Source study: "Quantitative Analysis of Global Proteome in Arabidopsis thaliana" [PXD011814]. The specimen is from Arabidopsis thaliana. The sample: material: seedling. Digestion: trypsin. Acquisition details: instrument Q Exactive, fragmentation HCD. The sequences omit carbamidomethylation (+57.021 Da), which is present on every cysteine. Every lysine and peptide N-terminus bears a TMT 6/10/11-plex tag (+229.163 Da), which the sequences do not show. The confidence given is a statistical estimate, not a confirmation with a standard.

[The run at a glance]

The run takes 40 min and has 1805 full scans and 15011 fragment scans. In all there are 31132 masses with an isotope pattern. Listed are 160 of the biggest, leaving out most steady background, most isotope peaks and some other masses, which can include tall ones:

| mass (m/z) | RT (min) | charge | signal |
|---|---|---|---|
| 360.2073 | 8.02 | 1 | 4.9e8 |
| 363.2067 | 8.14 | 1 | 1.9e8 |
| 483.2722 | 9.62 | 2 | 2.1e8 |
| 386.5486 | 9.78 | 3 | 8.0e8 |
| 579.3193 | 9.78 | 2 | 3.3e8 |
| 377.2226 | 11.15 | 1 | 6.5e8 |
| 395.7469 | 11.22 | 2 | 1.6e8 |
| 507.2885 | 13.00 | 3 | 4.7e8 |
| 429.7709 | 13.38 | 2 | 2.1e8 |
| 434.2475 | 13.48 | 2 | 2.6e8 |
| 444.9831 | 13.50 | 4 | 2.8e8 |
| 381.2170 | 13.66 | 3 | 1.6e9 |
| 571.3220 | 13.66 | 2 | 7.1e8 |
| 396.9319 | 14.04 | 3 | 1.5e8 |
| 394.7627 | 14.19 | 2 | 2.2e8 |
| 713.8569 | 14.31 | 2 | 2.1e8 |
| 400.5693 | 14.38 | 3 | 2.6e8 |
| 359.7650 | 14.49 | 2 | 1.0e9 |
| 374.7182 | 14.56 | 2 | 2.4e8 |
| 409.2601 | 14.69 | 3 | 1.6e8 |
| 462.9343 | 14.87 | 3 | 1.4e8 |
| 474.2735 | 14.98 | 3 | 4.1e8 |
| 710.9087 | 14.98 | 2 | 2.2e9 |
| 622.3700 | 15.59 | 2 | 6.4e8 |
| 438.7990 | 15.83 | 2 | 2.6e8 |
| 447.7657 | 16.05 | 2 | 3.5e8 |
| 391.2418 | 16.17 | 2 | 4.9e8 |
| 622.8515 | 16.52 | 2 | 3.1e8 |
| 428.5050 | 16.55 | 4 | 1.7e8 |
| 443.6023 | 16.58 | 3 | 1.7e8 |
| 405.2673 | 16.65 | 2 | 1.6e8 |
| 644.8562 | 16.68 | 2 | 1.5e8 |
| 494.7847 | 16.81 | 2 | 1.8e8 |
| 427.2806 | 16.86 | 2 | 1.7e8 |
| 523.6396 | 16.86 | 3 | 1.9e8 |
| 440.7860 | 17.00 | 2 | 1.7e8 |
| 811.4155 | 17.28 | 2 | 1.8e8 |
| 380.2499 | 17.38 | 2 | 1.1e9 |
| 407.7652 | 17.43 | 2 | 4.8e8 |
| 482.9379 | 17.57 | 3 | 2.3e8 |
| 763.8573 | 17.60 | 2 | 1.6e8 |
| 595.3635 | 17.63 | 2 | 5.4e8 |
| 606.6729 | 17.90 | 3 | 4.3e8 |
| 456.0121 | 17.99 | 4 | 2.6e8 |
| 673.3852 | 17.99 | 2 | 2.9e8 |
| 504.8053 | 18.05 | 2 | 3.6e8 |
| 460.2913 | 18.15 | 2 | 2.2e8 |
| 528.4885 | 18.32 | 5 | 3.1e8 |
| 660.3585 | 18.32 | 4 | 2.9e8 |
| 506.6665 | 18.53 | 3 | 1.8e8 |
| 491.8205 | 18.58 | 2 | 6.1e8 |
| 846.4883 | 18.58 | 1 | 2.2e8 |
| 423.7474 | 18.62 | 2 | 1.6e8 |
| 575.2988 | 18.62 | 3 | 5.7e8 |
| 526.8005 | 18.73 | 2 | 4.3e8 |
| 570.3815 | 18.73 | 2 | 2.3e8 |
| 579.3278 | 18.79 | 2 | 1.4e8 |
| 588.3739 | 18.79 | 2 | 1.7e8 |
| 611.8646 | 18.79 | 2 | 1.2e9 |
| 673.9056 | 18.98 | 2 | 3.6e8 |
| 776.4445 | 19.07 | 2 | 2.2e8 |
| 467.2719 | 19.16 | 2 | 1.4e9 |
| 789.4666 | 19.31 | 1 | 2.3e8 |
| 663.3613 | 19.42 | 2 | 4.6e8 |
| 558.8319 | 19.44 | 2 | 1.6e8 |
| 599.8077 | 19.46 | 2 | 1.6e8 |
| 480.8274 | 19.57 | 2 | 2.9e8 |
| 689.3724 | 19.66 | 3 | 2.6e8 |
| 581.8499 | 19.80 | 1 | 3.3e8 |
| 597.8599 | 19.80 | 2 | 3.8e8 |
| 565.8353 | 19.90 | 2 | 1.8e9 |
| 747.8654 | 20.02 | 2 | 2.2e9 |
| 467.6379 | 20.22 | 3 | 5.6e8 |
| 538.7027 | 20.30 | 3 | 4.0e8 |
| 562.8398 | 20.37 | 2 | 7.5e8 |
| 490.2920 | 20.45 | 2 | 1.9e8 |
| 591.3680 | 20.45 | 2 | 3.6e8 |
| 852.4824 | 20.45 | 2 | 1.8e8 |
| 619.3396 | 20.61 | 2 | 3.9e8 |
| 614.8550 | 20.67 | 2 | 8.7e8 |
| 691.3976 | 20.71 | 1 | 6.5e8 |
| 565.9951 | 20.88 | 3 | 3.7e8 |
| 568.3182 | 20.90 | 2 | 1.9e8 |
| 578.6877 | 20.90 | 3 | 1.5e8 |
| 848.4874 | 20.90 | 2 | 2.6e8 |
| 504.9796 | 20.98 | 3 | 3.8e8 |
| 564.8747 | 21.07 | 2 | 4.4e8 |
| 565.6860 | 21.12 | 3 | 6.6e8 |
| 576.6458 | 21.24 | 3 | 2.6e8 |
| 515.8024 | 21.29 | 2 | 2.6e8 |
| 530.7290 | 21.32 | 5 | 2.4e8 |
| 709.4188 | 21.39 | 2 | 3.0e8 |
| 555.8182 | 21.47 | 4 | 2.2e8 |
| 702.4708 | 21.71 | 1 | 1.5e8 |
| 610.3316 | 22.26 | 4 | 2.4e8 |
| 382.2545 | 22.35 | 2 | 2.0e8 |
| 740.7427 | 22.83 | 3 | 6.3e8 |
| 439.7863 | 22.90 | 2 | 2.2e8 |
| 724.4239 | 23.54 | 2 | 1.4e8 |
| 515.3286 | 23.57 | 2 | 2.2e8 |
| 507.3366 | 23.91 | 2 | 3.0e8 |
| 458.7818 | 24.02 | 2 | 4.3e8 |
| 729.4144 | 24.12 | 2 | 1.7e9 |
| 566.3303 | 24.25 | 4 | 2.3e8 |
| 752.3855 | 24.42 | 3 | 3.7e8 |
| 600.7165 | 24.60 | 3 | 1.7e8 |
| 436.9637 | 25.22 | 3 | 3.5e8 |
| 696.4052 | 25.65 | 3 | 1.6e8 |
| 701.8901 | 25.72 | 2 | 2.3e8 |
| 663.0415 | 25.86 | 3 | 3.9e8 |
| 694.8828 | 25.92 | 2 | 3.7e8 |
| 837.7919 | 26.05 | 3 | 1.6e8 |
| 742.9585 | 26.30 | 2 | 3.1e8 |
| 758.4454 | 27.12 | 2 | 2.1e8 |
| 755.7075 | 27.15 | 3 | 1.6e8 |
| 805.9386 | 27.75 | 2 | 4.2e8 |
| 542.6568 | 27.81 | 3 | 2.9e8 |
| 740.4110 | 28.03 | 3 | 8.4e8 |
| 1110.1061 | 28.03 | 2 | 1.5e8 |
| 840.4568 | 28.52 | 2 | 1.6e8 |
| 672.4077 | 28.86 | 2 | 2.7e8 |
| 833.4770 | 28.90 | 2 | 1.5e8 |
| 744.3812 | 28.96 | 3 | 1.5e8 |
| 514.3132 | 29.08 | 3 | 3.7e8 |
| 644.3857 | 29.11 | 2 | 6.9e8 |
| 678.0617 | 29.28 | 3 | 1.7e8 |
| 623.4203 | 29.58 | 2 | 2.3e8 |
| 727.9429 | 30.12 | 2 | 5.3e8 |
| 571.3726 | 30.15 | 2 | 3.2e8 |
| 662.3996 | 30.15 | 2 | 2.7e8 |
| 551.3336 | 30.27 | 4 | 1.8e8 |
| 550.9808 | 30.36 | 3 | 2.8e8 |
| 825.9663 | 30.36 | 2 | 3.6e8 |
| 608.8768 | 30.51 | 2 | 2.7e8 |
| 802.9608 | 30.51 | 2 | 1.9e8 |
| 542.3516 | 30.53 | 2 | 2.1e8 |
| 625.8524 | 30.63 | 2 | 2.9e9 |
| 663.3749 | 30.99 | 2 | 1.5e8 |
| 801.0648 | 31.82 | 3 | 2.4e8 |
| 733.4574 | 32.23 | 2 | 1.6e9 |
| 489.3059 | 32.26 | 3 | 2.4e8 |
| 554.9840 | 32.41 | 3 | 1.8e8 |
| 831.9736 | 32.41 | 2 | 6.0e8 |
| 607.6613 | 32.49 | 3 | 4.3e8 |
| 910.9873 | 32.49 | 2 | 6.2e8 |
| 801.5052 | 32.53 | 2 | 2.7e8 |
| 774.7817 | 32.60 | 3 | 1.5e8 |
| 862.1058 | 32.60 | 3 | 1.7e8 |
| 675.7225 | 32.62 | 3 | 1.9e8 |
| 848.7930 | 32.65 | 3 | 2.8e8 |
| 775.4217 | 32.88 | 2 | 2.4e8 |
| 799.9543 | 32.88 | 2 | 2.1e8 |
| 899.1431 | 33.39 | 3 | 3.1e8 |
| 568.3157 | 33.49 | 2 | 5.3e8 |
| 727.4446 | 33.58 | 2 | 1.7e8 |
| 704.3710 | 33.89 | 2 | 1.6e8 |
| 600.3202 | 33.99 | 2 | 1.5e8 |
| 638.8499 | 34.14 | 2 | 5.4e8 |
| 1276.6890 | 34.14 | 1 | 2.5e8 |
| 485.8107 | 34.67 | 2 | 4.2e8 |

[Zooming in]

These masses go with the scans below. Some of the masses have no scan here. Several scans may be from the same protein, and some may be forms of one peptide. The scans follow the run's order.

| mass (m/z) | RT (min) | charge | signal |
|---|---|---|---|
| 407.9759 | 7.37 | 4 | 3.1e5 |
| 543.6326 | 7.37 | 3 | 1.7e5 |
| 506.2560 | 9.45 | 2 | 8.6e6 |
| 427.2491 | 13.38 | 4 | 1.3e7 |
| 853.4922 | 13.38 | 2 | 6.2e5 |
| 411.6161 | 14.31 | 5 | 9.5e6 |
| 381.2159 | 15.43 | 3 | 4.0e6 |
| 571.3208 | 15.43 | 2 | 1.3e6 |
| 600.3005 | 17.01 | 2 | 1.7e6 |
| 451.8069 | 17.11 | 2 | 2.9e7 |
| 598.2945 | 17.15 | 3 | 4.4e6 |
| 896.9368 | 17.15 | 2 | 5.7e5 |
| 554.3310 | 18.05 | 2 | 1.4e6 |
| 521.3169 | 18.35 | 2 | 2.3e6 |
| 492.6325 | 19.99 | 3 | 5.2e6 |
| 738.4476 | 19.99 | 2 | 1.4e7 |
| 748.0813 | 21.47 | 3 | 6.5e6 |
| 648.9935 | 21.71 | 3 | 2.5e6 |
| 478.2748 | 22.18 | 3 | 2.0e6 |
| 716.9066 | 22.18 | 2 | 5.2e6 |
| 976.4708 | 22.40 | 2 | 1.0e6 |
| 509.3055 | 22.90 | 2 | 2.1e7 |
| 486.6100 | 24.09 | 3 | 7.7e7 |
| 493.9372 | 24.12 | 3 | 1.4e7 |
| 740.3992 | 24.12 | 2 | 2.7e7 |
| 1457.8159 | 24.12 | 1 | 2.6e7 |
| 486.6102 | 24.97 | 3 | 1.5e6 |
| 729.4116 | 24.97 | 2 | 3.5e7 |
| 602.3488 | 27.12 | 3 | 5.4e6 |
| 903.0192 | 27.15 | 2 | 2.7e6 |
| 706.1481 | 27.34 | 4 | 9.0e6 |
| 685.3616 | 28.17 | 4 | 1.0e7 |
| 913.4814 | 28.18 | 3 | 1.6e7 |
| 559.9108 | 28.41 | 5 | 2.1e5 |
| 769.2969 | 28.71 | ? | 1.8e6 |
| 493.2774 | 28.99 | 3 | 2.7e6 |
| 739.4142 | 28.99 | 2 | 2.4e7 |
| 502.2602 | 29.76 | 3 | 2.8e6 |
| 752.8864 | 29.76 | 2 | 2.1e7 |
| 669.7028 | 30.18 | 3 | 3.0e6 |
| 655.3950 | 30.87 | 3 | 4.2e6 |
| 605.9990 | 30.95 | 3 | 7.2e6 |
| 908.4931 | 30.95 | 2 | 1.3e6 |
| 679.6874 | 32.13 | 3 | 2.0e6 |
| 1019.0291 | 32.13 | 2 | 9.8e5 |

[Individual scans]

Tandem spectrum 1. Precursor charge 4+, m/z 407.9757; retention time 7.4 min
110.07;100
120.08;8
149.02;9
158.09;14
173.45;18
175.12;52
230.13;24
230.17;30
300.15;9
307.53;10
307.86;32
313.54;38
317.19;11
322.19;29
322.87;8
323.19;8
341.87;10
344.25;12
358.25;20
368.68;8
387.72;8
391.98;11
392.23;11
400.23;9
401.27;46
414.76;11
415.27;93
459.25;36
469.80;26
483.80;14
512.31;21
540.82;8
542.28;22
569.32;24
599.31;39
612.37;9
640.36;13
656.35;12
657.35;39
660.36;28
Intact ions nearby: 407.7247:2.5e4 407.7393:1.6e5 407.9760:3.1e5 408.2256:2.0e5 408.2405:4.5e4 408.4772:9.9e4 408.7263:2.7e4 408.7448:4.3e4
Possible sequences:
#1 QKNHGM(+15.99)HFR (99%)
From: Ribulose bisphosphate carboxylase large chain (rbcL, O03042)
Peaks accounted for: 110.07 (immonium H), 120.08 (immonium F), 158.09 (y1-17), 175.12 (y1), 230.13 (y3^2), 230.17 (tag ion), 322.19 (y2), 322.87 (b4^3), 341.87 (b5^3), 358.25 (b2^2), 391.98 (precursor-64^4), 392.23 (precursor-64^4 isotope), 415.27 (b3^2), 459.25 (y3), 483.80 (b4^2), 512.31 (b5^2), 542.28 (y4-64), 599.31 (y5-64)

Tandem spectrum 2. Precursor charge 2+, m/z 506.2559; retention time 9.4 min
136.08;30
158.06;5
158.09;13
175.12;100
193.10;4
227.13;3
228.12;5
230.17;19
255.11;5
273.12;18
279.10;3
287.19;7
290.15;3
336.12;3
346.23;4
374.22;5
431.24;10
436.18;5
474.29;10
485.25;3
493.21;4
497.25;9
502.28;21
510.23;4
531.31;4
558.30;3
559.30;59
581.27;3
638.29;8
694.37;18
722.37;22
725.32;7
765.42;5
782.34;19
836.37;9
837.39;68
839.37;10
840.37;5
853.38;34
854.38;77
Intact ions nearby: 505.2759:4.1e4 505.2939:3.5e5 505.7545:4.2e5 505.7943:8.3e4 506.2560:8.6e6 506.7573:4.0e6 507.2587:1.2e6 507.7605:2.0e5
Possible sequences:
#1 GSGAGYDR (99%)
From: Proteasome subunit alpha type-6-B (PAA2, O81147) (or a close relative)
Peaks accounted for: 136.08 (immonium Y), 158.09 (y1-17), 175.12 (y1), 230.17 (tag ion), 273.12 (y2-17), 279.10 (int. YD), 287.19 (b1), 290.15 (y2), 336.12 (int. GYD), 346.23 (a2), 374.22 (b2), 431.24 (b3), 436.18 (y3-17), 474.29 (a4), 493.21 (y4-17), 497.25 (precursor-18^2), 502.28 (b4), 510.23 (y4), 531.31 (a5), 559.30 (b5), 581.27 (y5), 638.29 (y6), 694.37 (a6), 722.37 (b6), 725.32 (y7), 837.39 (b7)

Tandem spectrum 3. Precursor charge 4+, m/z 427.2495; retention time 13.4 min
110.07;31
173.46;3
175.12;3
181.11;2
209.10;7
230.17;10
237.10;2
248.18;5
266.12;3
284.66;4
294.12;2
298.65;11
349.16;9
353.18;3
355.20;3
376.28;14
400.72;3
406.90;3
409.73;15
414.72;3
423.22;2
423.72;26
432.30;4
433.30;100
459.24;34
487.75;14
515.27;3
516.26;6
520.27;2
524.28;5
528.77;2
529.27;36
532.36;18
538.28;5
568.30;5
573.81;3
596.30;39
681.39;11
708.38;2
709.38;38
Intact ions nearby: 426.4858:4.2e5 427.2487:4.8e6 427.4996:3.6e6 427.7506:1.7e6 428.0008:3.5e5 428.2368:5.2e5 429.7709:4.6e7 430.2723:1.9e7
Possible sequences:
#1 GGDHIHAGTVVGK (99%)
From: Ribulose bisphosphate carboxylase large chain (rbcL, O03042)
Peaks accounted for: 110.07 (immonium H), 181.11 (int. HA-28), 209.10 (int. HA), 230.17 (tag ion), 266.12 (int. HAG), 298.65 (b4^2), 355.20 (b5^2), 376.28 (y1), 414.72 (b6-18^2), 423.72 (b6^2), 433.30 (y2), 459.24 (b3), 487.75 (b8^2), 529.27 (b9-18^2), 532.36 (y3), 538.28 (b9^2), 568.30 (a4), 596.30 (b4), 681.39 (a5), 709.38 (b5)

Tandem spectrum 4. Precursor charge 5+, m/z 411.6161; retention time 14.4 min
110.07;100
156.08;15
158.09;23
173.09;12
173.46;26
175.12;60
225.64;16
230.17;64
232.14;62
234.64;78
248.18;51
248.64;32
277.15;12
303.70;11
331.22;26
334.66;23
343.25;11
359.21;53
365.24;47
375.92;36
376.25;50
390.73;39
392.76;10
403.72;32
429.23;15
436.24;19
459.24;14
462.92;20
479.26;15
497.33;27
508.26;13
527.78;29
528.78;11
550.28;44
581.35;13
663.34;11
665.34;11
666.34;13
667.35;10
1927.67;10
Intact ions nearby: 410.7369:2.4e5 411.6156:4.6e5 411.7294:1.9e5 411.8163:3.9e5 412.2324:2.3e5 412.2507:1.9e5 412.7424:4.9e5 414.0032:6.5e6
Possible sequences: unidentified

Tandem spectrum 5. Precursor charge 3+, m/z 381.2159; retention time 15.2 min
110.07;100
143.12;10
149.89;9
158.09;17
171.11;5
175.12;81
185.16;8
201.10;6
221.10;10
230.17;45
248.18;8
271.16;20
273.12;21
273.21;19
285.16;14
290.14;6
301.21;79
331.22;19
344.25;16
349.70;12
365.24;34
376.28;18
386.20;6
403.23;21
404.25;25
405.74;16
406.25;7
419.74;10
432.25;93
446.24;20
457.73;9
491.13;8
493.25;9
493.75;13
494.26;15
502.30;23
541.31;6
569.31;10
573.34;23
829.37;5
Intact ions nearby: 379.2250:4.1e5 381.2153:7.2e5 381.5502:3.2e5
Possible sequences:
#1 AMHAVIDR (99%)
From: Ribulose bisphosphate carboxylase large chain (rbcL, O03042)
Peaks accounted for: 110.07 (immonium H), 143.12 (int. AV-28), 158.09 (y1-17), 171.11 (int. AV), 175.12 (y1), 230.17 (tag ion), 273.12 (y2-17), 273.21 (a1), 285.16 (b3^2), 290.14 (y2), 301.21 (b1), 386.20 (y3-17), 403.23 (y3), 404.25 (a2), 432.25 (b2), 502.30 (y4), 541.31 (a3), 569.31 (b3), 573.34 (y5)

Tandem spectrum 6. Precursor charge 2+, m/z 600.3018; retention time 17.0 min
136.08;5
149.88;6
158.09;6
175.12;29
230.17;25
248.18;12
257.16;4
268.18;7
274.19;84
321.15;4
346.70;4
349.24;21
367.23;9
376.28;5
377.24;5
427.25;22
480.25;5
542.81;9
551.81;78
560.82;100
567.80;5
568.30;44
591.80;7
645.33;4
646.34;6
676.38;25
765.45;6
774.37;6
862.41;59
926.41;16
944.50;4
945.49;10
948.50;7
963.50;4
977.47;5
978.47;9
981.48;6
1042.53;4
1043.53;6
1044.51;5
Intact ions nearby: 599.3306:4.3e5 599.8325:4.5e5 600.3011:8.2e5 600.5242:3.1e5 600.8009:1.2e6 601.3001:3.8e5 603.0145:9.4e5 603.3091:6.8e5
Possible sequences:
#1 FM(+15.99)GETDVR (90%)
From: Nuclear pore complex protein NUP98A (NUP98A, Q8RY25)
Peaks accounted for: 158.09 (y1-17), 175.12 (y1), 230.17 (tag ion), 257.16 (y2-17), 274.19 (y2), 349.24 (a1), 377.24 (b1), 568.30 (precursor-64^2), 591.80 (precursor-17^2), 646.34 (b4-64), 862.41 (b6-64), 926.41 (b6)

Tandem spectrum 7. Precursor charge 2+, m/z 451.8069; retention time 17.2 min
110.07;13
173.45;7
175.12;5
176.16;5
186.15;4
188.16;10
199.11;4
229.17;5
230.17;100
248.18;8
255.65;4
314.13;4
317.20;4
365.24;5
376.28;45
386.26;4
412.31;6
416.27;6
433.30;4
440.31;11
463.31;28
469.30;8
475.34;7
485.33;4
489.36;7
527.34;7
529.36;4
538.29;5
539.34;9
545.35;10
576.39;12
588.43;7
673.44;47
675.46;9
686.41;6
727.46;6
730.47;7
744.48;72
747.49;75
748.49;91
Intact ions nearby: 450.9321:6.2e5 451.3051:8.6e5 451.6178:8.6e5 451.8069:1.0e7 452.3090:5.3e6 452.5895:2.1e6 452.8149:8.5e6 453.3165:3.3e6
Possible sequences: not identified

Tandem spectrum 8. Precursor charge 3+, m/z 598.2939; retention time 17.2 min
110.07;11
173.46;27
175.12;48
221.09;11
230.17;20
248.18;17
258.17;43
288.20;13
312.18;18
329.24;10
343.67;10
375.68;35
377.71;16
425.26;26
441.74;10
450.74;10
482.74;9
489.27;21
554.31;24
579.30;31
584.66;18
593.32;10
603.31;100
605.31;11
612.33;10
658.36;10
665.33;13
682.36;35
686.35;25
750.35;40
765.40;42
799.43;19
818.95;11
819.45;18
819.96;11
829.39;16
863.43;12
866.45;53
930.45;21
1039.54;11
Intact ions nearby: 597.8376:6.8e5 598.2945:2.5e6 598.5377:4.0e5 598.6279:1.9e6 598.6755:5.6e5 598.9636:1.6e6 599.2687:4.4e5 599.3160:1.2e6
Possible sequences:
#1 VCNM(+15.99)LTM(+15.99)QELHR (99%)
From: Protochlorophyllide reductase C, chloroplastic (PORC, O48741)
Peaks accounted for: 110.07 (immonium H), 175.12 (y1), 230.17 (tag ion), 312.18 (y2), 329.24 (b1), 425.26 (y3), 489.27 (b2), 554.31 (y4), 603.31 (b3), 665.33 (y5-17), 682.36 (y5), 686.35 (b4-64), 750.35 (b4), 765.40 (y6-64), 799.43 (b5-64), 829.39 (y6), 863.43 (b5), 866.45 (y7-64), 930.45 (y7)

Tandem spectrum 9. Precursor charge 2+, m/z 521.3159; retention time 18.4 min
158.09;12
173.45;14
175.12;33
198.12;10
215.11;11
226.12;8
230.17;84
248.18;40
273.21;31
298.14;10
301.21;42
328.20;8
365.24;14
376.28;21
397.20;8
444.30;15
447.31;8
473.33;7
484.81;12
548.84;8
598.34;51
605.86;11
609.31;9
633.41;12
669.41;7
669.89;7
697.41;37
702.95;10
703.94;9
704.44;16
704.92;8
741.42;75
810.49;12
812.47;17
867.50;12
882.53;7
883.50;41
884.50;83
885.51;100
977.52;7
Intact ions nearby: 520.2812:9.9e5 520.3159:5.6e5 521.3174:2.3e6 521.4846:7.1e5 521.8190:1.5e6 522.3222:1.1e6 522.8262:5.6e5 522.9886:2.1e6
Possible sequences:
#1 APAEVLGR (99%)
From: LRR receptor-like serine/threonine-protein kinase GHR1 (GHR1, C0LGQ9) (or a close relative)
Peaks accounted for: 158.09 (y1-17), 175.12 (y1), 215.11 (y2-17), 230.17 (tag ion), 273.21 (a1), 298.14 (int. PAE), 301.21 (b1), 328.20 (y3-17), 444.30 (y4), 598.34 (b4), 669.41 (a5), 697.41 (b5), 741.42 (y7), 810.49 (b6)

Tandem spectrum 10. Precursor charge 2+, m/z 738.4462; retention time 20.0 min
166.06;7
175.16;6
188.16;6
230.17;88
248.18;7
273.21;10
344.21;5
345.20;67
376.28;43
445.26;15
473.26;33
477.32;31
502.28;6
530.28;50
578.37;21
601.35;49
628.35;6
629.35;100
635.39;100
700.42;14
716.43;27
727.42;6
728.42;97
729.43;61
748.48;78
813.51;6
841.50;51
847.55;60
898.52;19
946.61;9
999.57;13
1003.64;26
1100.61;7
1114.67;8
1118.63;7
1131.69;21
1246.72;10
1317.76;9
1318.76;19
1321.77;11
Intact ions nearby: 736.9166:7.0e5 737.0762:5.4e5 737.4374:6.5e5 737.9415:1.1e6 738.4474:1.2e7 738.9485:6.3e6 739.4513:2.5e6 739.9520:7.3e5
Possible sequences:
#1 DQGVVLGTTK (99%)
From: Large ribosomal subunit protein eL28y (RPL28C, Q9M0E2)
Peaks accounted for: 230.17 (tag ion), 345.20 (b1), 376.28 (y1), 445.26 (a2), 473.26 (b2), 477.32 (y2), 502.28 (a3), 530.28 (b3), 578.37 (y3), 601.35 (a4), 629.35 (b4), 635.39 (y4), 700.42 (a5), 728.42 (b5), 748.48 (y5), 841.50 (b6), 847.55 (y6), 898.52 (b7), 946.61 (y7), 999.57 (b8), 1003.64 (y8), 1100.61 (b9), 1114.67 (y9-17), 1131.69 (y9)

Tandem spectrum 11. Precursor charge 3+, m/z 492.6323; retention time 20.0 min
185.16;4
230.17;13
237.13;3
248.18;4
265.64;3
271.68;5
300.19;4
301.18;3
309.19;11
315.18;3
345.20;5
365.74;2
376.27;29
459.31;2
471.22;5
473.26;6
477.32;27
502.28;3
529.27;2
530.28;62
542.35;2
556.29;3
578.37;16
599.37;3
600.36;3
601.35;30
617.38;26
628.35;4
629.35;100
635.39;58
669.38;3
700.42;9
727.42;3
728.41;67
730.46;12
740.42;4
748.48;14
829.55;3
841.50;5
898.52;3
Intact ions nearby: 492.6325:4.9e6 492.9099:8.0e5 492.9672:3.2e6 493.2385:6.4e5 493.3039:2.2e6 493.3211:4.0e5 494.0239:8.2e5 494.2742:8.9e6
Same neutral mass as scan 10, at another charge and at about the same time. Shared peaks include that scan's b5, b6, b7, y1, y2, y3, y4 and y5.
Possible sequences:
#1 DQGVVLGTTK (99%)
From: Large ribosomal subunit protein eL28y (RPL28C, Q9M0E2)
Peaks accounted for: 230.17 (tag ion), 309.19 (y4-18^2), 345.20 (b1), 365.74 (y5-18^2), 376.27 (y1), 459.31 (y2-18), 473.26 (b2), 477.32 (y2), 502.28 (a3), 530.28 (b3), 578.37 (y3), 601.35 (a4), 617.38 (y4-18), 629.35 (b4), 635.39 (y4), 700.42 (a5), 728.41 (b5), 730.46 (y5-18), 748.48 (y5), 841.50 (b6), 898.52 (b7)

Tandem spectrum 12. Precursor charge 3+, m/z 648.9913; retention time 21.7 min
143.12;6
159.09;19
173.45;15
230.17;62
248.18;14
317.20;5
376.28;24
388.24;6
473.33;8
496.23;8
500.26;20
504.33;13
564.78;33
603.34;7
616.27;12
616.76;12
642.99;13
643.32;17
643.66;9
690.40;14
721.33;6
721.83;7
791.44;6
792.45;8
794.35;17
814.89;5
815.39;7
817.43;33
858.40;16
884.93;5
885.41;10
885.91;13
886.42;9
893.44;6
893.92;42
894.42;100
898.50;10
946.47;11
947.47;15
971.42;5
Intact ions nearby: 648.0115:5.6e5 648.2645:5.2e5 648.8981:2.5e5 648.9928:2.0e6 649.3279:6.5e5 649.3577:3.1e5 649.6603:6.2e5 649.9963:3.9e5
Possible sequences: no peptide assigned

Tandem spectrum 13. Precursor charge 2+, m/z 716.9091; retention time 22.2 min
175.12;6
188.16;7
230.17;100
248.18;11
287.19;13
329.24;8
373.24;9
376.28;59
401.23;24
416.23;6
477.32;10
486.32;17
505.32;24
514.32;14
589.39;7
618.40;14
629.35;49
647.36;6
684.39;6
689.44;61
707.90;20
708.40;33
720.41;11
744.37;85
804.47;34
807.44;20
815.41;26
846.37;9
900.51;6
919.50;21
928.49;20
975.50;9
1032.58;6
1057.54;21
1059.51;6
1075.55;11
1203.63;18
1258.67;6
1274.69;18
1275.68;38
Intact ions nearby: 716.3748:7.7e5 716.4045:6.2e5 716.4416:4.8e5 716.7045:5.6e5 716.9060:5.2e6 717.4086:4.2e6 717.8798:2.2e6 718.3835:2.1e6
Possible sequences:
#1 GNIDDALEK (99%)
From: Prokaryotic-type class I peptide chain release factors domain-containing protein (AXX17_At1g56150, A0A178W3I9)
Peaks accounted for: 230.17 (tag ion), 287.19 (b1), 373.24 (a2), 376.28 (y1), 401.23 (b2), 486.32 (a3), 505.32 (y2), 514.32 (b3), 618.40 (y3), 629.35 (b4), 689.44 (y4), 707.90 (precursor-18^2), 708.40 (precursor-17^2), 744.37 (b5), 804.47 (y5), 815.41 (b6), 919.50 (y6), 928.49 (b7), 1032.58 (y7), 1057.54 (b8)

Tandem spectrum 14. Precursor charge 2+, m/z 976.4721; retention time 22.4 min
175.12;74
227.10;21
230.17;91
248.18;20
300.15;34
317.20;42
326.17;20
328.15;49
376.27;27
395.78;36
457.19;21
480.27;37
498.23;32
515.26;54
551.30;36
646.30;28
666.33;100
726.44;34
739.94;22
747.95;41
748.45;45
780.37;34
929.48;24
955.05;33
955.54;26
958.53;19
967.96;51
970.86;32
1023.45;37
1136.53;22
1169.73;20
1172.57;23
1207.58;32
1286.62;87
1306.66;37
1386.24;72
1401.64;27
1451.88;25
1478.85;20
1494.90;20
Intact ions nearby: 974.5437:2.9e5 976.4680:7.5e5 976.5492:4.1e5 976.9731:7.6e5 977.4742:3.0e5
Possible sequences:
#1 SYAN(+0.98)NNELAVMPQDR (99%)
From: PsbP domain-containing protein 1, chloroplastic (PPD1, O23403)
Peaks accounted for: 175.12 (y1), 230.17 (tag ion), 317.20 (b1), 480.27 (b2), 498.23 (y4-17), 515.26 (y4), 551.30 (b3), 646.30 (y5), 666.33 (b4), 780.37 (b5), 929.48 (y8), 967.96 (precursor-17^2), 1023.45 (b7), 1136.53 (b8), 1172.57 (y10), 1207.58 (b9), 1286.62 (y11), 1306.66 (b10), 1401.64 (y12)

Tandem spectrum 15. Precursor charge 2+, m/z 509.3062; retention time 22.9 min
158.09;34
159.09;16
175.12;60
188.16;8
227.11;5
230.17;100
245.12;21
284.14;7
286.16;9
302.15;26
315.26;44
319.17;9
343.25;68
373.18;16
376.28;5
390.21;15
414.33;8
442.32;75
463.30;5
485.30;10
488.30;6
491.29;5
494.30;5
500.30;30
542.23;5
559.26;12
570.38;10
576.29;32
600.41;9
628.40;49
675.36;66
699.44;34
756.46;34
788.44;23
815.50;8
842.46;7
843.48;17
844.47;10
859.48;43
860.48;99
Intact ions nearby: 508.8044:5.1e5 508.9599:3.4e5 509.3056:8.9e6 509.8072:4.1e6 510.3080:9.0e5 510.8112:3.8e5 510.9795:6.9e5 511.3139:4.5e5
Possible sequences:
#1 IVWAGSR (99%)
From: Peroxisomal acyl-coenzyme A oxidase 1 (ACX1, O65202) (or a close relative)
Peaks accounted for: 158.09 (y1-17), 159.09 (immonium W), 175.12 (y1), 230.17 (tag ion), 245.12 (y2-17), 286.16 (int. VW), 302.15 (y3-17), 315.26 (a1), 319.17 (y3), 343.25 (b1), 373.18 (y4-17), 390.21 (y4), 414.33 (a2), 442.32 (b2), 500.30 (precursor-18^2), 559.26 (y5-17), 576.29 (y5), 600.41 (a3), 628.40 (b3), 675.36 (y6), 699.44 (b4), 756.46 (b5)

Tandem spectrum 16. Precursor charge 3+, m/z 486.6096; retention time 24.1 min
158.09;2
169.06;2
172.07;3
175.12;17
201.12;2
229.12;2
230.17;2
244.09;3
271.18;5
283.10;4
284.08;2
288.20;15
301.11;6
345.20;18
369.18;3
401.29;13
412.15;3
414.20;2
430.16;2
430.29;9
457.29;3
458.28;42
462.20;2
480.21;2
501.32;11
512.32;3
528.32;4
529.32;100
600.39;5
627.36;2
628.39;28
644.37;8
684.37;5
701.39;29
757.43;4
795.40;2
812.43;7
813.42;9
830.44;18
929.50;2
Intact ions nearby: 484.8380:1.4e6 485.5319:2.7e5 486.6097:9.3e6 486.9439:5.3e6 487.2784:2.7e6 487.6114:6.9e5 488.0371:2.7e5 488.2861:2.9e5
Possible sequences:
#1 DLAVEGNEIIR (99%)
From: Ribulose bisphosphate carboxylase large chain (rbcL, O03042)
Peaks accounted for: 158.09 (y1-17), 172.07 (int. GN), 175.12 (y1), 201.12 (int. VE-28), 229.12 (int. VE), 230.17 (tag ion), 244.09 (int. NE), 271.18 (y2-17), 283.10 (int. EGN-18), 288.20 (y2), 301.11 (int. EGN), 345.20 (b1), 401.29 (y3), 414.20 (int. GNEI), 430.16 (int. EGNE), 430.29 (a2), 458.28 (b2), 501.32 (a3), 512.32 (y4-18), 529.32 (b3), 600.39 (a4), 628.39 (b4), 644.37 (y5), 684.37 (y6-17), 701.39 (y6), 757.43 (b5), 812.43 (y7-18), 830.44 (y7), 929.50 (y8)

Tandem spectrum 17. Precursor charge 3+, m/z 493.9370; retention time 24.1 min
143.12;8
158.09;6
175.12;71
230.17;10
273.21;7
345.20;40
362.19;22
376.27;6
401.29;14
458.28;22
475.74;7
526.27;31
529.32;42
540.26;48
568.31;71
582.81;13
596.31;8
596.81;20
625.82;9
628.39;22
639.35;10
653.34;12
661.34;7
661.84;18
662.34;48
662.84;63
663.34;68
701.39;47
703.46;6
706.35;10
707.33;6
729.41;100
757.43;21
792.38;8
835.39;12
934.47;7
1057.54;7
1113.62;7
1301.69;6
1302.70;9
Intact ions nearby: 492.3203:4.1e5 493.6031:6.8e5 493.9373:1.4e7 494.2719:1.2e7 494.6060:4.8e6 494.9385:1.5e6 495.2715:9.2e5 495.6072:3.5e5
Compared with scan 16, the neutral mass is about 21.98 Da heavier. Shared peaks include that scan's b1, b2, b3, b4, b5, y1 and y3.
Possible sequences:
#1 DLAVEGNEIIR, carrying a sodium ion in place of a proton (+21.982 Da) at an undetermined site (90%)
From: Ribulose bisphosphate carboxylase large chain (rbcL, O03042)
Peaks accounted for: 158.09 (y1-17), 175.12 (y1), 230.17 (tag ion), 345.20 (b1), 362.19 (y6^2), 401.29 (y3), 458.28 (b2), 529.32 (b3), 568.31 (y10^2), 628.39 (b4), 706.35 (y6-17), 757.43 (b5), 835.39 (y7-17)

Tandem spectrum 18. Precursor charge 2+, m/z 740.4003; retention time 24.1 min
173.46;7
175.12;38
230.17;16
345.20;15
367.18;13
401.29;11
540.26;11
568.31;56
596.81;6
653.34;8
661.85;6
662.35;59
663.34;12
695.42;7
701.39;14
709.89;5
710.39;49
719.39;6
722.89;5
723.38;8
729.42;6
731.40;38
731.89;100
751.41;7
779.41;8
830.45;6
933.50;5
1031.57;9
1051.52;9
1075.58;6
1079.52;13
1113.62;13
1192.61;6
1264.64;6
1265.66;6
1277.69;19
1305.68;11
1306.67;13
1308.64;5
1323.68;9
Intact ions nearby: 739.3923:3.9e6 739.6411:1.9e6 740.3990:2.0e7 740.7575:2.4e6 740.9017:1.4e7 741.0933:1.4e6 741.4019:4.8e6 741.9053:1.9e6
Same neutral mass as scan 17, in a different charge state and at about the same time. A modification may sit on another residue here, which would move the fragments between the two sites. The peaks in common include scan 17's b1, y1, y3 and y10^2.
Possible sequences:
#1 DLAVEGNEIIR, carrying a sodium ion in place of a proton (+21.982 Da) at an undetermined site (90%)
From: Ribulose bisphosphate carboxylase large chain (rbcL, O03042)
Peaks accounted for: 175.12 (y1), 230.17 (tag ion), 345.20 (b1), 401.29 (y3), 568.31 (y10^2), 701.39 (y6), 731.40 (precursor-18^2), 731.89 (precursor-17^2), 751.41 (a5), 779.41 (b5), 1051.52 (a8), 1079.52 (b8), 1192.61 (b9), 1277.69 (a10), 1305.68 (b10)

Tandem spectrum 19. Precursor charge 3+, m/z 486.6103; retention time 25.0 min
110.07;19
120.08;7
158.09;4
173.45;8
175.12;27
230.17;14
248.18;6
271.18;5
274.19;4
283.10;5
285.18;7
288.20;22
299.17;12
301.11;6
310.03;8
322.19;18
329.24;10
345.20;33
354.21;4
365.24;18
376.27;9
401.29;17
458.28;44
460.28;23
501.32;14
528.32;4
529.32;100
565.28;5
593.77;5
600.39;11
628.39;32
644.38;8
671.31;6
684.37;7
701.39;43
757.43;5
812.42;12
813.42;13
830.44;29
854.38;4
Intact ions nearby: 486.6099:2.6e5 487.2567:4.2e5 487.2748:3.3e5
Same precursor as scan 16. Shared peaks include scan 16's b4, b5, y1, y2, y3, y5, y6 and y7.
Possible sequences:
#1 DLAVEGNEIIR (99%)
From: Ribulose bisphosphate carboxylase large chain (rbcL, O03042)
Peaks accounted for: 158.09 (y1-17), 175.12 (y1), 230.17 (tag ion), 271.18 (y2-17), 283.10 (int. EGN-18), 288.20 (y2), 301.11 (int. EGN), 345.20 (b1), 401.29 (y3), 458.28 (b2), 501.32 (a3), 529.32 (b3), 600.39 (a4), 628.39 (b4), 644.38 (y5), 684.37 (y6-17), 701.39 (y6), 757.43 (b5), 812.42 (y7-18), 830.44 (y7)

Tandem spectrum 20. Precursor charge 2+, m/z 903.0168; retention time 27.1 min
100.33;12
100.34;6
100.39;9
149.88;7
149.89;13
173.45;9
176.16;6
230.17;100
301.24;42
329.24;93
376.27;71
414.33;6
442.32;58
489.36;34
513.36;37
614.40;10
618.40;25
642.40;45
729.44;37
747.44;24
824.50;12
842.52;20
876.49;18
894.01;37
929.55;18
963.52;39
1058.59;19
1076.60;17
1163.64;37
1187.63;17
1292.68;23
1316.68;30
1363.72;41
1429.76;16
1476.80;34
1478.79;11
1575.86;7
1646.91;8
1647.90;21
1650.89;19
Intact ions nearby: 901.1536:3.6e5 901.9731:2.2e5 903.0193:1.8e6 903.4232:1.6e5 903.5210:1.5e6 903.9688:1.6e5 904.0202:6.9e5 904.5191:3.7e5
Possible sequences:
#1 VIAESLSEEEIK (99%)
From: Calcium-dependent protein kinase 21 (CPK21, Q9ZSA2) (or a close relative)
Peaks accounted for: 230.17 (tag ion), 301.24 (a1), 329.24 (b1), 376.27 (y1), 414.33 (a2), 442.32 (b2), 489.36 (y2), 513.36 (b3), 614.40 (a4), 618.40 (y3), 642.40 (b4), 729.44 (b5), 747.44 (y4), 824.50 (b6-18), 842.52 (b6), 876.49 (y5), 894.01 (precursor-18^2), 929.55 (b7), 963.52 (y6), 1058.59 (b8), 1076.60 (y7), 1163.64 (y8), 1187.63 (b9), 1292.68 (y9), 1316.68 (b10), 1363.72 (y10), 1429.76 (b11), 1476.80 (y11)

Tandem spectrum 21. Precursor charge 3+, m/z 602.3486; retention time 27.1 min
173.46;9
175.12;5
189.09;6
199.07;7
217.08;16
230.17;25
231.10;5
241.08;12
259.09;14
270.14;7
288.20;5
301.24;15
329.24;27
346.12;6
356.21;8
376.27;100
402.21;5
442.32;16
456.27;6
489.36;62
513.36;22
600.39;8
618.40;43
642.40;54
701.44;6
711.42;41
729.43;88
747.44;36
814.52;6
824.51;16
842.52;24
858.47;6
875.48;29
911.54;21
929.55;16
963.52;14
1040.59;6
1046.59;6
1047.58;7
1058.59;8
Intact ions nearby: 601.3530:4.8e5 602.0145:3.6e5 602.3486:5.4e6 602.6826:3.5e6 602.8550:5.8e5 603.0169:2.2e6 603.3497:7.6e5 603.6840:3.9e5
Same neutral mass as scan 20, at another charge and at about the same time. Shared peaks include that scan's b6, b7, b8, y1, y2, y3, y4 and y6.
Possible sequences:
#1 VIAESLSEEEIK (99%)
From: Calcium-dependent protein kinase 21 (CPK21, Q9ZSA2) (or a close relative)
Peaks accounted for: 189.09 (int. ES-28), 199.07 (int. ES-18), 217.08 (int. ES), 230.17 (tag ion), 231.10 (int. EE-28), 241.08 (int. EE-18), 259.09 (int. EE), 301.24 (a1), 329.24 (b1), 346.12 (int. SEE), 376.27 (y1), 442.32 (b2), 489.36 (y2), 513.36 (b3), 600.39 (y3-18), 618.40 (y3), 642.40 (b4), 701.44 (a5), 711.42 (b5-18), 729.43 (b5), 747.44 (y4), 814.52 (a6), 824.51 (b6-18), 842.52 (b6), 858.47 (y5-18), 911.54 (b7-18), 929.55 (b7), 963.52 (y6), 1040.59 (b8-18), 1058.59 (b8)

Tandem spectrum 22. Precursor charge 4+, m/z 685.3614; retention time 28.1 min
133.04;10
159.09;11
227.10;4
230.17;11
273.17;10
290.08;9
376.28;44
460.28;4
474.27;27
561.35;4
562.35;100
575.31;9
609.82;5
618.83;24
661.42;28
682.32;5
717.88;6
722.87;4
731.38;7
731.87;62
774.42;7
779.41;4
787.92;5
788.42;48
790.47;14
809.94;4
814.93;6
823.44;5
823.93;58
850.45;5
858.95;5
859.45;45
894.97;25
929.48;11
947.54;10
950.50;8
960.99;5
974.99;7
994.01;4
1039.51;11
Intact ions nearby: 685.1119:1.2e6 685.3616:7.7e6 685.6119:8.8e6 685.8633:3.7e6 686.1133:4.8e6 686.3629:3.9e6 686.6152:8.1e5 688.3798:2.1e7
Possible sequences:
#1 EACKW(+15.99)SPELAAACEVWK (90%)
From: Ribulose bisphosphate carboxylase large chain (rbcL, O03042)
Peaks accounted for: 133.04 (immonium C(cam)), 159.09 (immonium W), 227.10 (int. PE), 230.17 (tag ion), 273.17 (y2-17^2), 290.08 (int. CE), 376.28 (y1), 474.27 (b4^2), 562.35 (y2), 575.31 (b5^2), 609.82 (b6-18^2), 618.83 (b6^2), 661.42 (y3), 722.87 (b8-18^2), 731.87 (b8^2), 779.41 (b9-18^2), 788.42 (b9^2), 790.47 (y4), 814.93 (b10-18^2), 823.93 (b10^2), 850.45 (b11-18^2), 859.45 (b11^2), 894.97 (b12^2), 947.54 (b4), 950.50 (y5), 974.99 (b13^2), 1039.51 (b14^2)

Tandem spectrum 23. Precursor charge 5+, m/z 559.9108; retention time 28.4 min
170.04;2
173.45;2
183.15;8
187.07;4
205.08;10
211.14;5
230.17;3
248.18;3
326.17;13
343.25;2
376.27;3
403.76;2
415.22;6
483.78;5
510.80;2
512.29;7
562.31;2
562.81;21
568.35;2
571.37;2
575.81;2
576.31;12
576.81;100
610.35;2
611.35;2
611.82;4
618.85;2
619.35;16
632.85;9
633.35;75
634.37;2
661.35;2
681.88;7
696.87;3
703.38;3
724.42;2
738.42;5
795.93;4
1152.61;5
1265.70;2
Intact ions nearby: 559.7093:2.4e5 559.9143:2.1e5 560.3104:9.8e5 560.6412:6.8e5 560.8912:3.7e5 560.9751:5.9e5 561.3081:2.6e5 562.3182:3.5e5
Possible sequences: no reliable match

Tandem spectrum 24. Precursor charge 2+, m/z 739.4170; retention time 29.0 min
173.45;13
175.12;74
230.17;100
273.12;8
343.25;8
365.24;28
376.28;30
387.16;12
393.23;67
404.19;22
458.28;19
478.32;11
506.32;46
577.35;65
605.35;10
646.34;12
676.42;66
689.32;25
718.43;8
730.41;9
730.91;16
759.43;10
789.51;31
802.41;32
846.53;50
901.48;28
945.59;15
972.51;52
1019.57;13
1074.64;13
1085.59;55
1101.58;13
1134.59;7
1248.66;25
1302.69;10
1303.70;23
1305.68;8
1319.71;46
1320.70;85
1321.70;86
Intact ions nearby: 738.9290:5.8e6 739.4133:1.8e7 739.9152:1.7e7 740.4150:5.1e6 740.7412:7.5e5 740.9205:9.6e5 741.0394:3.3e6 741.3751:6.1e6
Possible sequences:
#1 YLAVLGVENDR (99%)
From: PsbP domain-containing protein 1, chloroplastic (PPD1, O23403)
Peaks accounted for: 175.12 (y1), 230.17 (tag ion), 273.12 (y2-17), 365.24 (a1), 387.16 (y3-17), 393.23 (b1), 404.19 (y3), 478.32 (a2), 506.32 (b2), 577.35 (b3), 676.42 (b4), 689.32 (y6), 730.41 (precursor-18^2), 789.51 (b5), 802.41 (y7), 846.53 (b6), 901.48 (y8), 945.59 (b7), 972.51 (y9), 1074.64 (b8), 1085.59 (y10), 1303.70 (b10)

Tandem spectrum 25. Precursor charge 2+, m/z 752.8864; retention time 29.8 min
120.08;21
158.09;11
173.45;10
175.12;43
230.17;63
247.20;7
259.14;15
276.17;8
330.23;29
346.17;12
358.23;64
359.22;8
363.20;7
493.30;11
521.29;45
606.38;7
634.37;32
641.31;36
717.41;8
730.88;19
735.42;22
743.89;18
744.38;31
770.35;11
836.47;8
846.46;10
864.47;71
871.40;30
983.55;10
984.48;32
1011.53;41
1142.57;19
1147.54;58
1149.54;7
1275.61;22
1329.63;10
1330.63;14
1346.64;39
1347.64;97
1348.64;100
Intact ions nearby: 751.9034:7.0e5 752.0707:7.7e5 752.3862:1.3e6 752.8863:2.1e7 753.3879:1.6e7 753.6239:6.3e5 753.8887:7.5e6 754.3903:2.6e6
Possible sequences:
#1 QYLTEFMSTR (99%)
From: PsbP domain-containing protein 1, chloroplastic (PPD1, O23403)
Peaks accounted for: 120.08 (immonium F), 158.09 (y1-17), 175.12 (y1), 230.17 (tag ion), 259.14 (y2-17), 276.17 (y2), 330.23 (a1), 346.17 (y3-17), 358.23 (b1), 363.20 (y3), 493.30 (a2), 521.29 (b2), 606.38 (a3), 634.37 (b3), 641.31 (y5), 717.41 (b4-18), 735.42 (b4), 743.89 (precursor-18^2), 744.38 (precursor-17^2), 770.35 (y6), 836.47 (a5), 846.46 (b5-18), 864.47 (b5), 871.40 (y7), 983.55 (a6), 984.48 (y8), 1011.53 (b6), 1142.57 (b7), 1147.54 (y9)

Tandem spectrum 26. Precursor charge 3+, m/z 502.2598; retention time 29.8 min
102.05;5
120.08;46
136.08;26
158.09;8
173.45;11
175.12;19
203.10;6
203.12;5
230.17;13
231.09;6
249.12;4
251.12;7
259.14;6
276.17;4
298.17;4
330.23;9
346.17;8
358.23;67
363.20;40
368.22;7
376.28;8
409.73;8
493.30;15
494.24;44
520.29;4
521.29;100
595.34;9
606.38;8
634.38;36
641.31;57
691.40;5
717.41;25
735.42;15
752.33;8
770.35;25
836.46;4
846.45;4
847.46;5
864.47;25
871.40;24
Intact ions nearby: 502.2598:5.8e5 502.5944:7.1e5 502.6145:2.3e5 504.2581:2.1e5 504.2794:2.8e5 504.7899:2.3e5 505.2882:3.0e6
Same neutral mass as scan 25, at another charge and at about the same time. Recurring here: that scan's b4, b5, y1, y2, y3, y5, y6 and y7.
Possible sequences:
#1 QYLTEFMSTR (99%)
From: PsbP domain-containing protein 1, chloroplastic (PPD1, O23403)
Peaks accounted for: 102.05 (immonium E), 120.08 (immonium F), 136.08 (immonium Y), 158.09 (y1-17), 175.12 (y1), 230.17 (tag ion), 259.14 (y2-17), 276.17 (y2), 330.23 (a1), 346.17 (y3-17), 358.23 (b1), 363.20 (y3), 493.30 (a2), 494.24 (y4), 521.29 (b2), 606.38 (a3), 634.38 (b3), 641.31 (y5), 717.41 (b4-18), 735.42 (b4), 770.35 (y6), 846.45 (b5-18), 864.47 (b5), 871.40 (y7)

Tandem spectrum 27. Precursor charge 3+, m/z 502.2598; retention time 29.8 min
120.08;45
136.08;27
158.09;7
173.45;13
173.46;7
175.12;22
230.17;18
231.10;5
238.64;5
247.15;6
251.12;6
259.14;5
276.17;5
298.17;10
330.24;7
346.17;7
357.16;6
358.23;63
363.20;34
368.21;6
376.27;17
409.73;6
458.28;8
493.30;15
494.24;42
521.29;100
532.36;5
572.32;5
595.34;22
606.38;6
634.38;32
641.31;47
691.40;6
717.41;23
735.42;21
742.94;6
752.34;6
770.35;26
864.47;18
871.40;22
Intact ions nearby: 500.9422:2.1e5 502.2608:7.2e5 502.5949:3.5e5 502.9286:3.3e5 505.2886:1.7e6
Same precursor as scan 26 and at about the same time. Shared peaks include that scan's b5, y1, y2, y3, y4, y5, y6 and y7.
Possible sequences:
#1 QYLTEFMSTR (99%)
From: PsbP domain-containing protein 1, chloroplastic (PPD1, O23403)
Peaks accounted for: 120.08 (immonium F), 136.08 (immonium Y), 158.09 (y1-17), 175.12 (y1), 230.17 (tag ion), 231.10 (int. TE), 259.14 (y2-17), 276.17 (y2), 330.24 (a1), 346.17 (y3-17), 358.23 (b1), 363.20 (y3), 493.30 (a2), 494.24 (y4), 521.29 (b2), 606.38 (a3), 634.38 (b3), 641.31 (y5), 717.41 (b4-18), 735.42 (b4), 752.34 (y6-18), 770.35 (y6), 864.47 (b5), 871.40 (y7)

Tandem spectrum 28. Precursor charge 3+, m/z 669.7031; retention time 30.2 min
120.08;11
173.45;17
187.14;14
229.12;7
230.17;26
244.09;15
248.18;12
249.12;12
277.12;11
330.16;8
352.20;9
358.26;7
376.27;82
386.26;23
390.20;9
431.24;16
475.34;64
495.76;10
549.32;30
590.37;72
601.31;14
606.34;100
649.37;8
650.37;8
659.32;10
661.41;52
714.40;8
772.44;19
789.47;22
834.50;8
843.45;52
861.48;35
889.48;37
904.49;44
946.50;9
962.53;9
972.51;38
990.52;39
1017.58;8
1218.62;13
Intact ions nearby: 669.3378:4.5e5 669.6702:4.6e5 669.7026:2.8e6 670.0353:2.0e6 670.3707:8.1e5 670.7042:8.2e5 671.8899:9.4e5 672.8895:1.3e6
Possible sequences:
#1 GVYGPWTIDQADVK (99%)
From: Uncharacterized protein F13K9.23 (F13K9.23, Q9C7E0)
Peaks accounted for: 229.12 (int. ID), 230.17 (tag ion), 244.09 (int. DQ), 330.16 (int. TID), 358.26 (a2), 376.27 (y1), 386.26 (b2), 475.34 (y2), 549.32 (b3), 590.37 (y3), 606.34 (b4), 661.41 (y4), 772.44 (y5-17), 789.47 (y5), 861.48 (a6), 889.48 (b6), 904.49 (y6), 962.53 (a7), 972.51 (b7-18), 990.52 (b7), 1017.58 (y7)

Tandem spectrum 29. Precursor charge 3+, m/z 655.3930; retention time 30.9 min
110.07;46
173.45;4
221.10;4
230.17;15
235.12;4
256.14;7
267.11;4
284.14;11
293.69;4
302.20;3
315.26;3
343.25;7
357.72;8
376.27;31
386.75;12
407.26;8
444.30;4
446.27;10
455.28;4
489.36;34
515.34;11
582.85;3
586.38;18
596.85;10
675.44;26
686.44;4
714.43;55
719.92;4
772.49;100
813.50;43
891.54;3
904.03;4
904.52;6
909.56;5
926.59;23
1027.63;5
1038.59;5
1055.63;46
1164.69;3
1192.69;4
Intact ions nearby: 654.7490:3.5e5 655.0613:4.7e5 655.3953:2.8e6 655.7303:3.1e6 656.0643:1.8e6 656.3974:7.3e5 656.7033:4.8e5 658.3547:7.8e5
Possible sequences:
#1 ITAAQVLEHPWIK (99%)
From: Calcium-dependent protein kinase 21 (CPK21, Q9ZSA2) (or a close relative)
Peaks accounted for: 110.07 (immonium H), 230.17 (tag ion), 235.12 (int. HP), 256.14 (int. PW-28), 267.11 (int. EH), 284.14 (int. PW), 315.26 (a1), 343.25 (b1), 376.27 (y1), 386.75 (y4^2), 444.30 (b2), 455.28 (y5^2), 489.36 (y2), 515.34 (b3), 586.38 (b4), 596.85 (b9^2), 675.44 (y3), 686.44 (a5), 714.43 (b5), 772.49 (y4), 813.50 (b6), 926.59 (b7), 1027.63 (a8), 1038.59 (y6), 1055.63 (b8), 1164.69 (a9), 1192.69 (b9)

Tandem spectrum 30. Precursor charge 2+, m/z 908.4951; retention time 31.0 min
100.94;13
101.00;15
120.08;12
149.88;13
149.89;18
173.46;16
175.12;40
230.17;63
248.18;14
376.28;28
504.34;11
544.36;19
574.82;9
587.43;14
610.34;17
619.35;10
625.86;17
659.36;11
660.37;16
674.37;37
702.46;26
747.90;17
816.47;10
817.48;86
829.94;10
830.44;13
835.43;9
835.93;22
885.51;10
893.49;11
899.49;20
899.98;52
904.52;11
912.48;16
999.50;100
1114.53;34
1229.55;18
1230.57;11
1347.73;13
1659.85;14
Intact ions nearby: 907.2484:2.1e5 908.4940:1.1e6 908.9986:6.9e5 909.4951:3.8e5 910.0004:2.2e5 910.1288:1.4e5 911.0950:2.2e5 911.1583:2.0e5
Possible sequences:
#1 KDDSPFAQFFR (99%)
From: Uncharacterized protein At5g13720 (At5g13720, Q8L645)
Peaks accounted for: 120.08 (immonium F), 175.12 (y1), 230.17 (tag ion), 574.82 (b6^2), 587.43 (b1), 610.34 (b7^2), 674.37 (b8^2), 702.46 (b2), 747.90 (b9^2), 817.48 (b3), 899.49 (precursor-18^2), 899.98 (precursor-17^2), 904.52 (b4), 999.50 (y8), 1114.53 (y9), 1229.55 (y10), 1347.73 (b8)

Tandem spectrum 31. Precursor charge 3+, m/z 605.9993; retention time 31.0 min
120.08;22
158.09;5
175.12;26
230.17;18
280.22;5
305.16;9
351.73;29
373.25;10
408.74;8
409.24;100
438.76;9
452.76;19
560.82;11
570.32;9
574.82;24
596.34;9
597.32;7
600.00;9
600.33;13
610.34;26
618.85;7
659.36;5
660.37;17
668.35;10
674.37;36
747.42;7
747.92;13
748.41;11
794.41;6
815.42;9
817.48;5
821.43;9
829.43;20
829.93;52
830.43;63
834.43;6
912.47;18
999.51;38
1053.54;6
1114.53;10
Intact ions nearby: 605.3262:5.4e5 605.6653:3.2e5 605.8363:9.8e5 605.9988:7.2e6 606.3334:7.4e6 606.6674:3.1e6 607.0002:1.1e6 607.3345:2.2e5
Same neutral mass as scan 30, in a different charge state and at about the same time. The peaks in common include that scan's b3, b6^2, b7^2, b8^2, y1, y8 and y9.
Possible sequences:
#1 KDDSPFAQFFR (99%)
From: Uncharacterized protein At5g13720 (At5g13720, Q8L645)
Peaks accounted for: 120.08 (immonium F), 158.09 (y1-17), 175.12 (y1), 230.17 (tag ion), 305.16 (y2-17), 351.73 (b2^2), 409.24 (b3^2), 452.76 (b4^2), 574.82 (b6^2), 597.32 (y4), 600.00 (precursor-18^3), 600.33 (precursor-17^3), 610.34 (b7^2), 668.35 (y5), 674.37 (b8^2), 815.42 (y6), 817.48 (b3), 912.47 (y7), 999.51 (y8), 1114.53 (y9)

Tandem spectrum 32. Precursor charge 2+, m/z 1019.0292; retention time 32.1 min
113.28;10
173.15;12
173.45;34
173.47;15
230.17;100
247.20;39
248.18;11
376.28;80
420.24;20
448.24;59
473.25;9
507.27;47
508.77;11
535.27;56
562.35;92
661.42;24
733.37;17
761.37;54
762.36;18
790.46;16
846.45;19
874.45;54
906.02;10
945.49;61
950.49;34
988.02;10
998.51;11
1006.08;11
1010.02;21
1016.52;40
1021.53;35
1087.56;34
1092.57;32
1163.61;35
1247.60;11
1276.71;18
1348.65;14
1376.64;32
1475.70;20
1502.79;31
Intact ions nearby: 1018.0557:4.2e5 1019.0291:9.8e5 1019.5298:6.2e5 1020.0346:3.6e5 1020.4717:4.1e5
Against scan 22, the neutral mass is about 701.37 Da lighter. Recurring here: that scan's y1, y2, y3, y4 and y5.
Possible sequences:
#1 W(+31.99)SPELAAACEVWK (90%)
From: Ribulose bisphosphate carboxylase large chain (rbcL, O03042)
Peaks accounted for: 230.17 (tag ion), 376.28 (y1), 420.24 (a1), 448.24 (b1), 507.27 (a2), 535.27 (b2), 562.35 (y2), 661.42 (y3), 733.37 (a4), 761.37 (b4), 790.46 (y4), 846.45 (a5), 874.45 (b5), 945.49 (b6), 950.49 (y5), 998.51 (b7-18), 1010.02 (precursor-18^2), 1016.52 (b7), 1021.53 (y6), 1087.56 (b8), 1092.57 (y7), 1163.61 (y8), 1247.60 (b9), 1376.64 (b10), 1475.70 (b11), 1502.79 (y11)

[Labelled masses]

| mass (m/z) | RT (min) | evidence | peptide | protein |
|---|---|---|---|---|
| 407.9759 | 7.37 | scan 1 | QKNHGM(+15.99)HFR | rbcL |
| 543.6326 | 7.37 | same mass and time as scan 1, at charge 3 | QKNHGM(+15.99)HFR | rbcL |
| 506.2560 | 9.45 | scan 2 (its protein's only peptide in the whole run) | GSGAGYDR | PAA2 (or a close relative) (rests on one peptide) |
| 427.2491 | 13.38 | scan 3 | GGDHIHAGTVVGK | rbcL |
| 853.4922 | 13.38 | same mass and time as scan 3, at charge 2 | GGDHIHAGTVVGK | rbcL |
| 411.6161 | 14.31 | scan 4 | unknown | - |
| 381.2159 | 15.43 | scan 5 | AMHAVIDR | rbcL |
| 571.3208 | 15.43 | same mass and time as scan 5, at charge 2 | AMHAVIDR | rbcL |
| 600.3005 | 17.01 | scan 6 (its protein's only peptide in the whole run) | FM(+15.99)GETDVR | NUP98A (rests on one peptide) |
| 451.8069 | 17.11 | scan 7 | unknown | - |
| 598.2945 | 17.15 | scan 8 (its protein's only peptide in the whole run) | VCNM(+15.99)LTM(+15.99)QELHR | PORC (rests on one peptide) |
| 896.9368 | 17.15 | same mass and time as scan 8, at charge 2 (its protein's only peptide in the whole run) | VCNM(+15.99)LTM(+15.99)QELHR | PORC (rests on one peptide) |
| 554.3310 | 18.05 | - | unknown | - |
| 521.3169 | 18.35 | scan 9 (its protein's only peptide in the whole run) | APAEVLGR | GHR1 (or a close relative) (rests on one peptide) |
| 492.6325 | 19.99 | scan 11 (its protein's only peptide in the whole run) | DQGVVLGTTK | RPL28C (rests on one peptide) |
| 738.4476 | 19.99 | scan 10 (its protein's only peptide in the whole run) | DQGVVLGTTK | RPL28C (rests on one peptide) |
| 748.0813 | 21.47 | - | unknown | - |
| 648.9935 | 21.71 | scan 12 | unknown | - |
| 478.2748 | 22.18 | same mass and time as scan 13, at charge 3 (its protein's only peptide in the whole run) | GNIDDALEK | Prokaryotic-type class I peptide chain release factors domain-containing protein (A0A178W3I9) (rests on one peptide) |
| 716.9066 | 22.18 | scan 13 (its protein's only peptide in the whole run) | GNIDDALEK | Prokaryotic-type class I peptide chain release factors domain-containing protein (A0A178W3I9) (rests on one peptide) |
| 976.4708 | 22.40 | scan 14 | SYAN(+0.98)NNELAVMPQDR | PPD1 |
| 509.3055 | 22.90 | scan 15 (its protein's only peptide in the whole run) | IVWAGSR | ACX1 (or a close relative) (rests on one peptide) |
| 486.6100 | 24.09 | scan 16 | DLAVEGNEIIR | rbcL |
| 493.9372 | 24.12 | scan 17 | DLAVEGNEIIR and a sodium ion in place of a proton (+21.982 Da), position not fixed by the fragments | rbcL |
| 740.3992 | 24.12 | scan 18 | DLAVEGNEIIR with a sodium ion in place of a proton (+21.982 Da); the site is not settled | rbcL |
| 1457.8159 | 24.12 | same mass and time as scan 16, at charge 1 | DLAVEGNEIIR | rbcL |
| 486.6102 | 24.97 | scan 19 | DLAVEGNEIIR | rbcL |
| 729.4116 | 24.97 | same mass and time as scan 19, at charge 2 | DLAVEGNEIIR | rbcL |
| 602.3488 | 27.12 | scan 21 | VIAESLSEEEIK | CPK21 (or a close relative) |
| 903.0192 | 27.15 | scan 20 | VIAESLSEEEIK | CPK21 (or a close relative) |
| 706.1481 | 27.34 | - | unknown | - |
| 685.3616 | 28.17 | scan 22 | EACKW(+15.99)SPELAAACEVWK | rbcL |
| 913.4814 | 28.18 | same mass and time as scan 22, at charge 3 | EACKW(+15.99)SPELAAACEVWK | rbcL |
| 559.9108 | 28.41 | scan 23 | unknown | - |
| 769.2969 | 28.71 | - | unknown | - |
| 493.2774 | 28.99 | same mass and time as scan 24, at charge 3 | YLAVLGVENDR | PPD1 |
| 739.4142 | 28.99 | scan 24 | YLAVLGVENDR | PPD1 |
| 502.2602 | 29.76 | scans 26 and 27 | QYLTEFMSTR | PPD1 |
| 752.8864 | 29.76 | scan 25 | QYLTEFMSTR | PPD1 |
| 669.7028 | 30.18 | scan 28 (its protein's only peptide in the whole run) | GVYGPWTIDQADVK | F13K9.23 (rests on one peptide) |
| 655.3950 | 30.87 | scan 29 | ITAAQVLEHPWIK | CPK21 (or a close relative) |
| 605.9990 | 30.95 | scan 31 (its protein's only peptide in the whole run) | KDDSPFAQFFR | Uncharacterized protein At5g13720 (Q8L645) (rests on one peptide) |
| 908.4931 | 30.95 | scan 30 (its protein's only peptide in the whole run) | KDDSPFAQFFR | Uncharacterized protein At5g13720 (Q8L645) (rests on one peptide) |
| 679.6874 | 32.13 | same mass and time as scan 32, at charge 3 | W(+31.99)SPELAAACEVWK | rbcL |
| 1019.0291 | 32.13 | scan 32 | W(+31.99)SPELAAACEVWK | rbcL |

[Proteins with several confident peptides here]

- Scans 1, 3, 5, 16, 17, 18, 19, 22 and 32: 6 peptides of Ribulose bisphosphate carboxylase large chain (rbcL, O03042). These scans cover residues 296-312, 322-334 and 436-463 of its 479 residues.
- Scans 14, 24, 25, 26 and 27: 3 peptides of PsbP domain-containing protein 1, chloroplastic (PPD1, O23403). These scans cover residues 180-189, 221-235 and 245-255 of its 287 residues.
- Scans 20, 21 and 29: 2 peptides of Calcium-dependent protein kinase 21 (CPK21, Q9ZSA2). These scans cover residues 327-339 and 372-383 of its 531 residues. Each could also come from a close relative.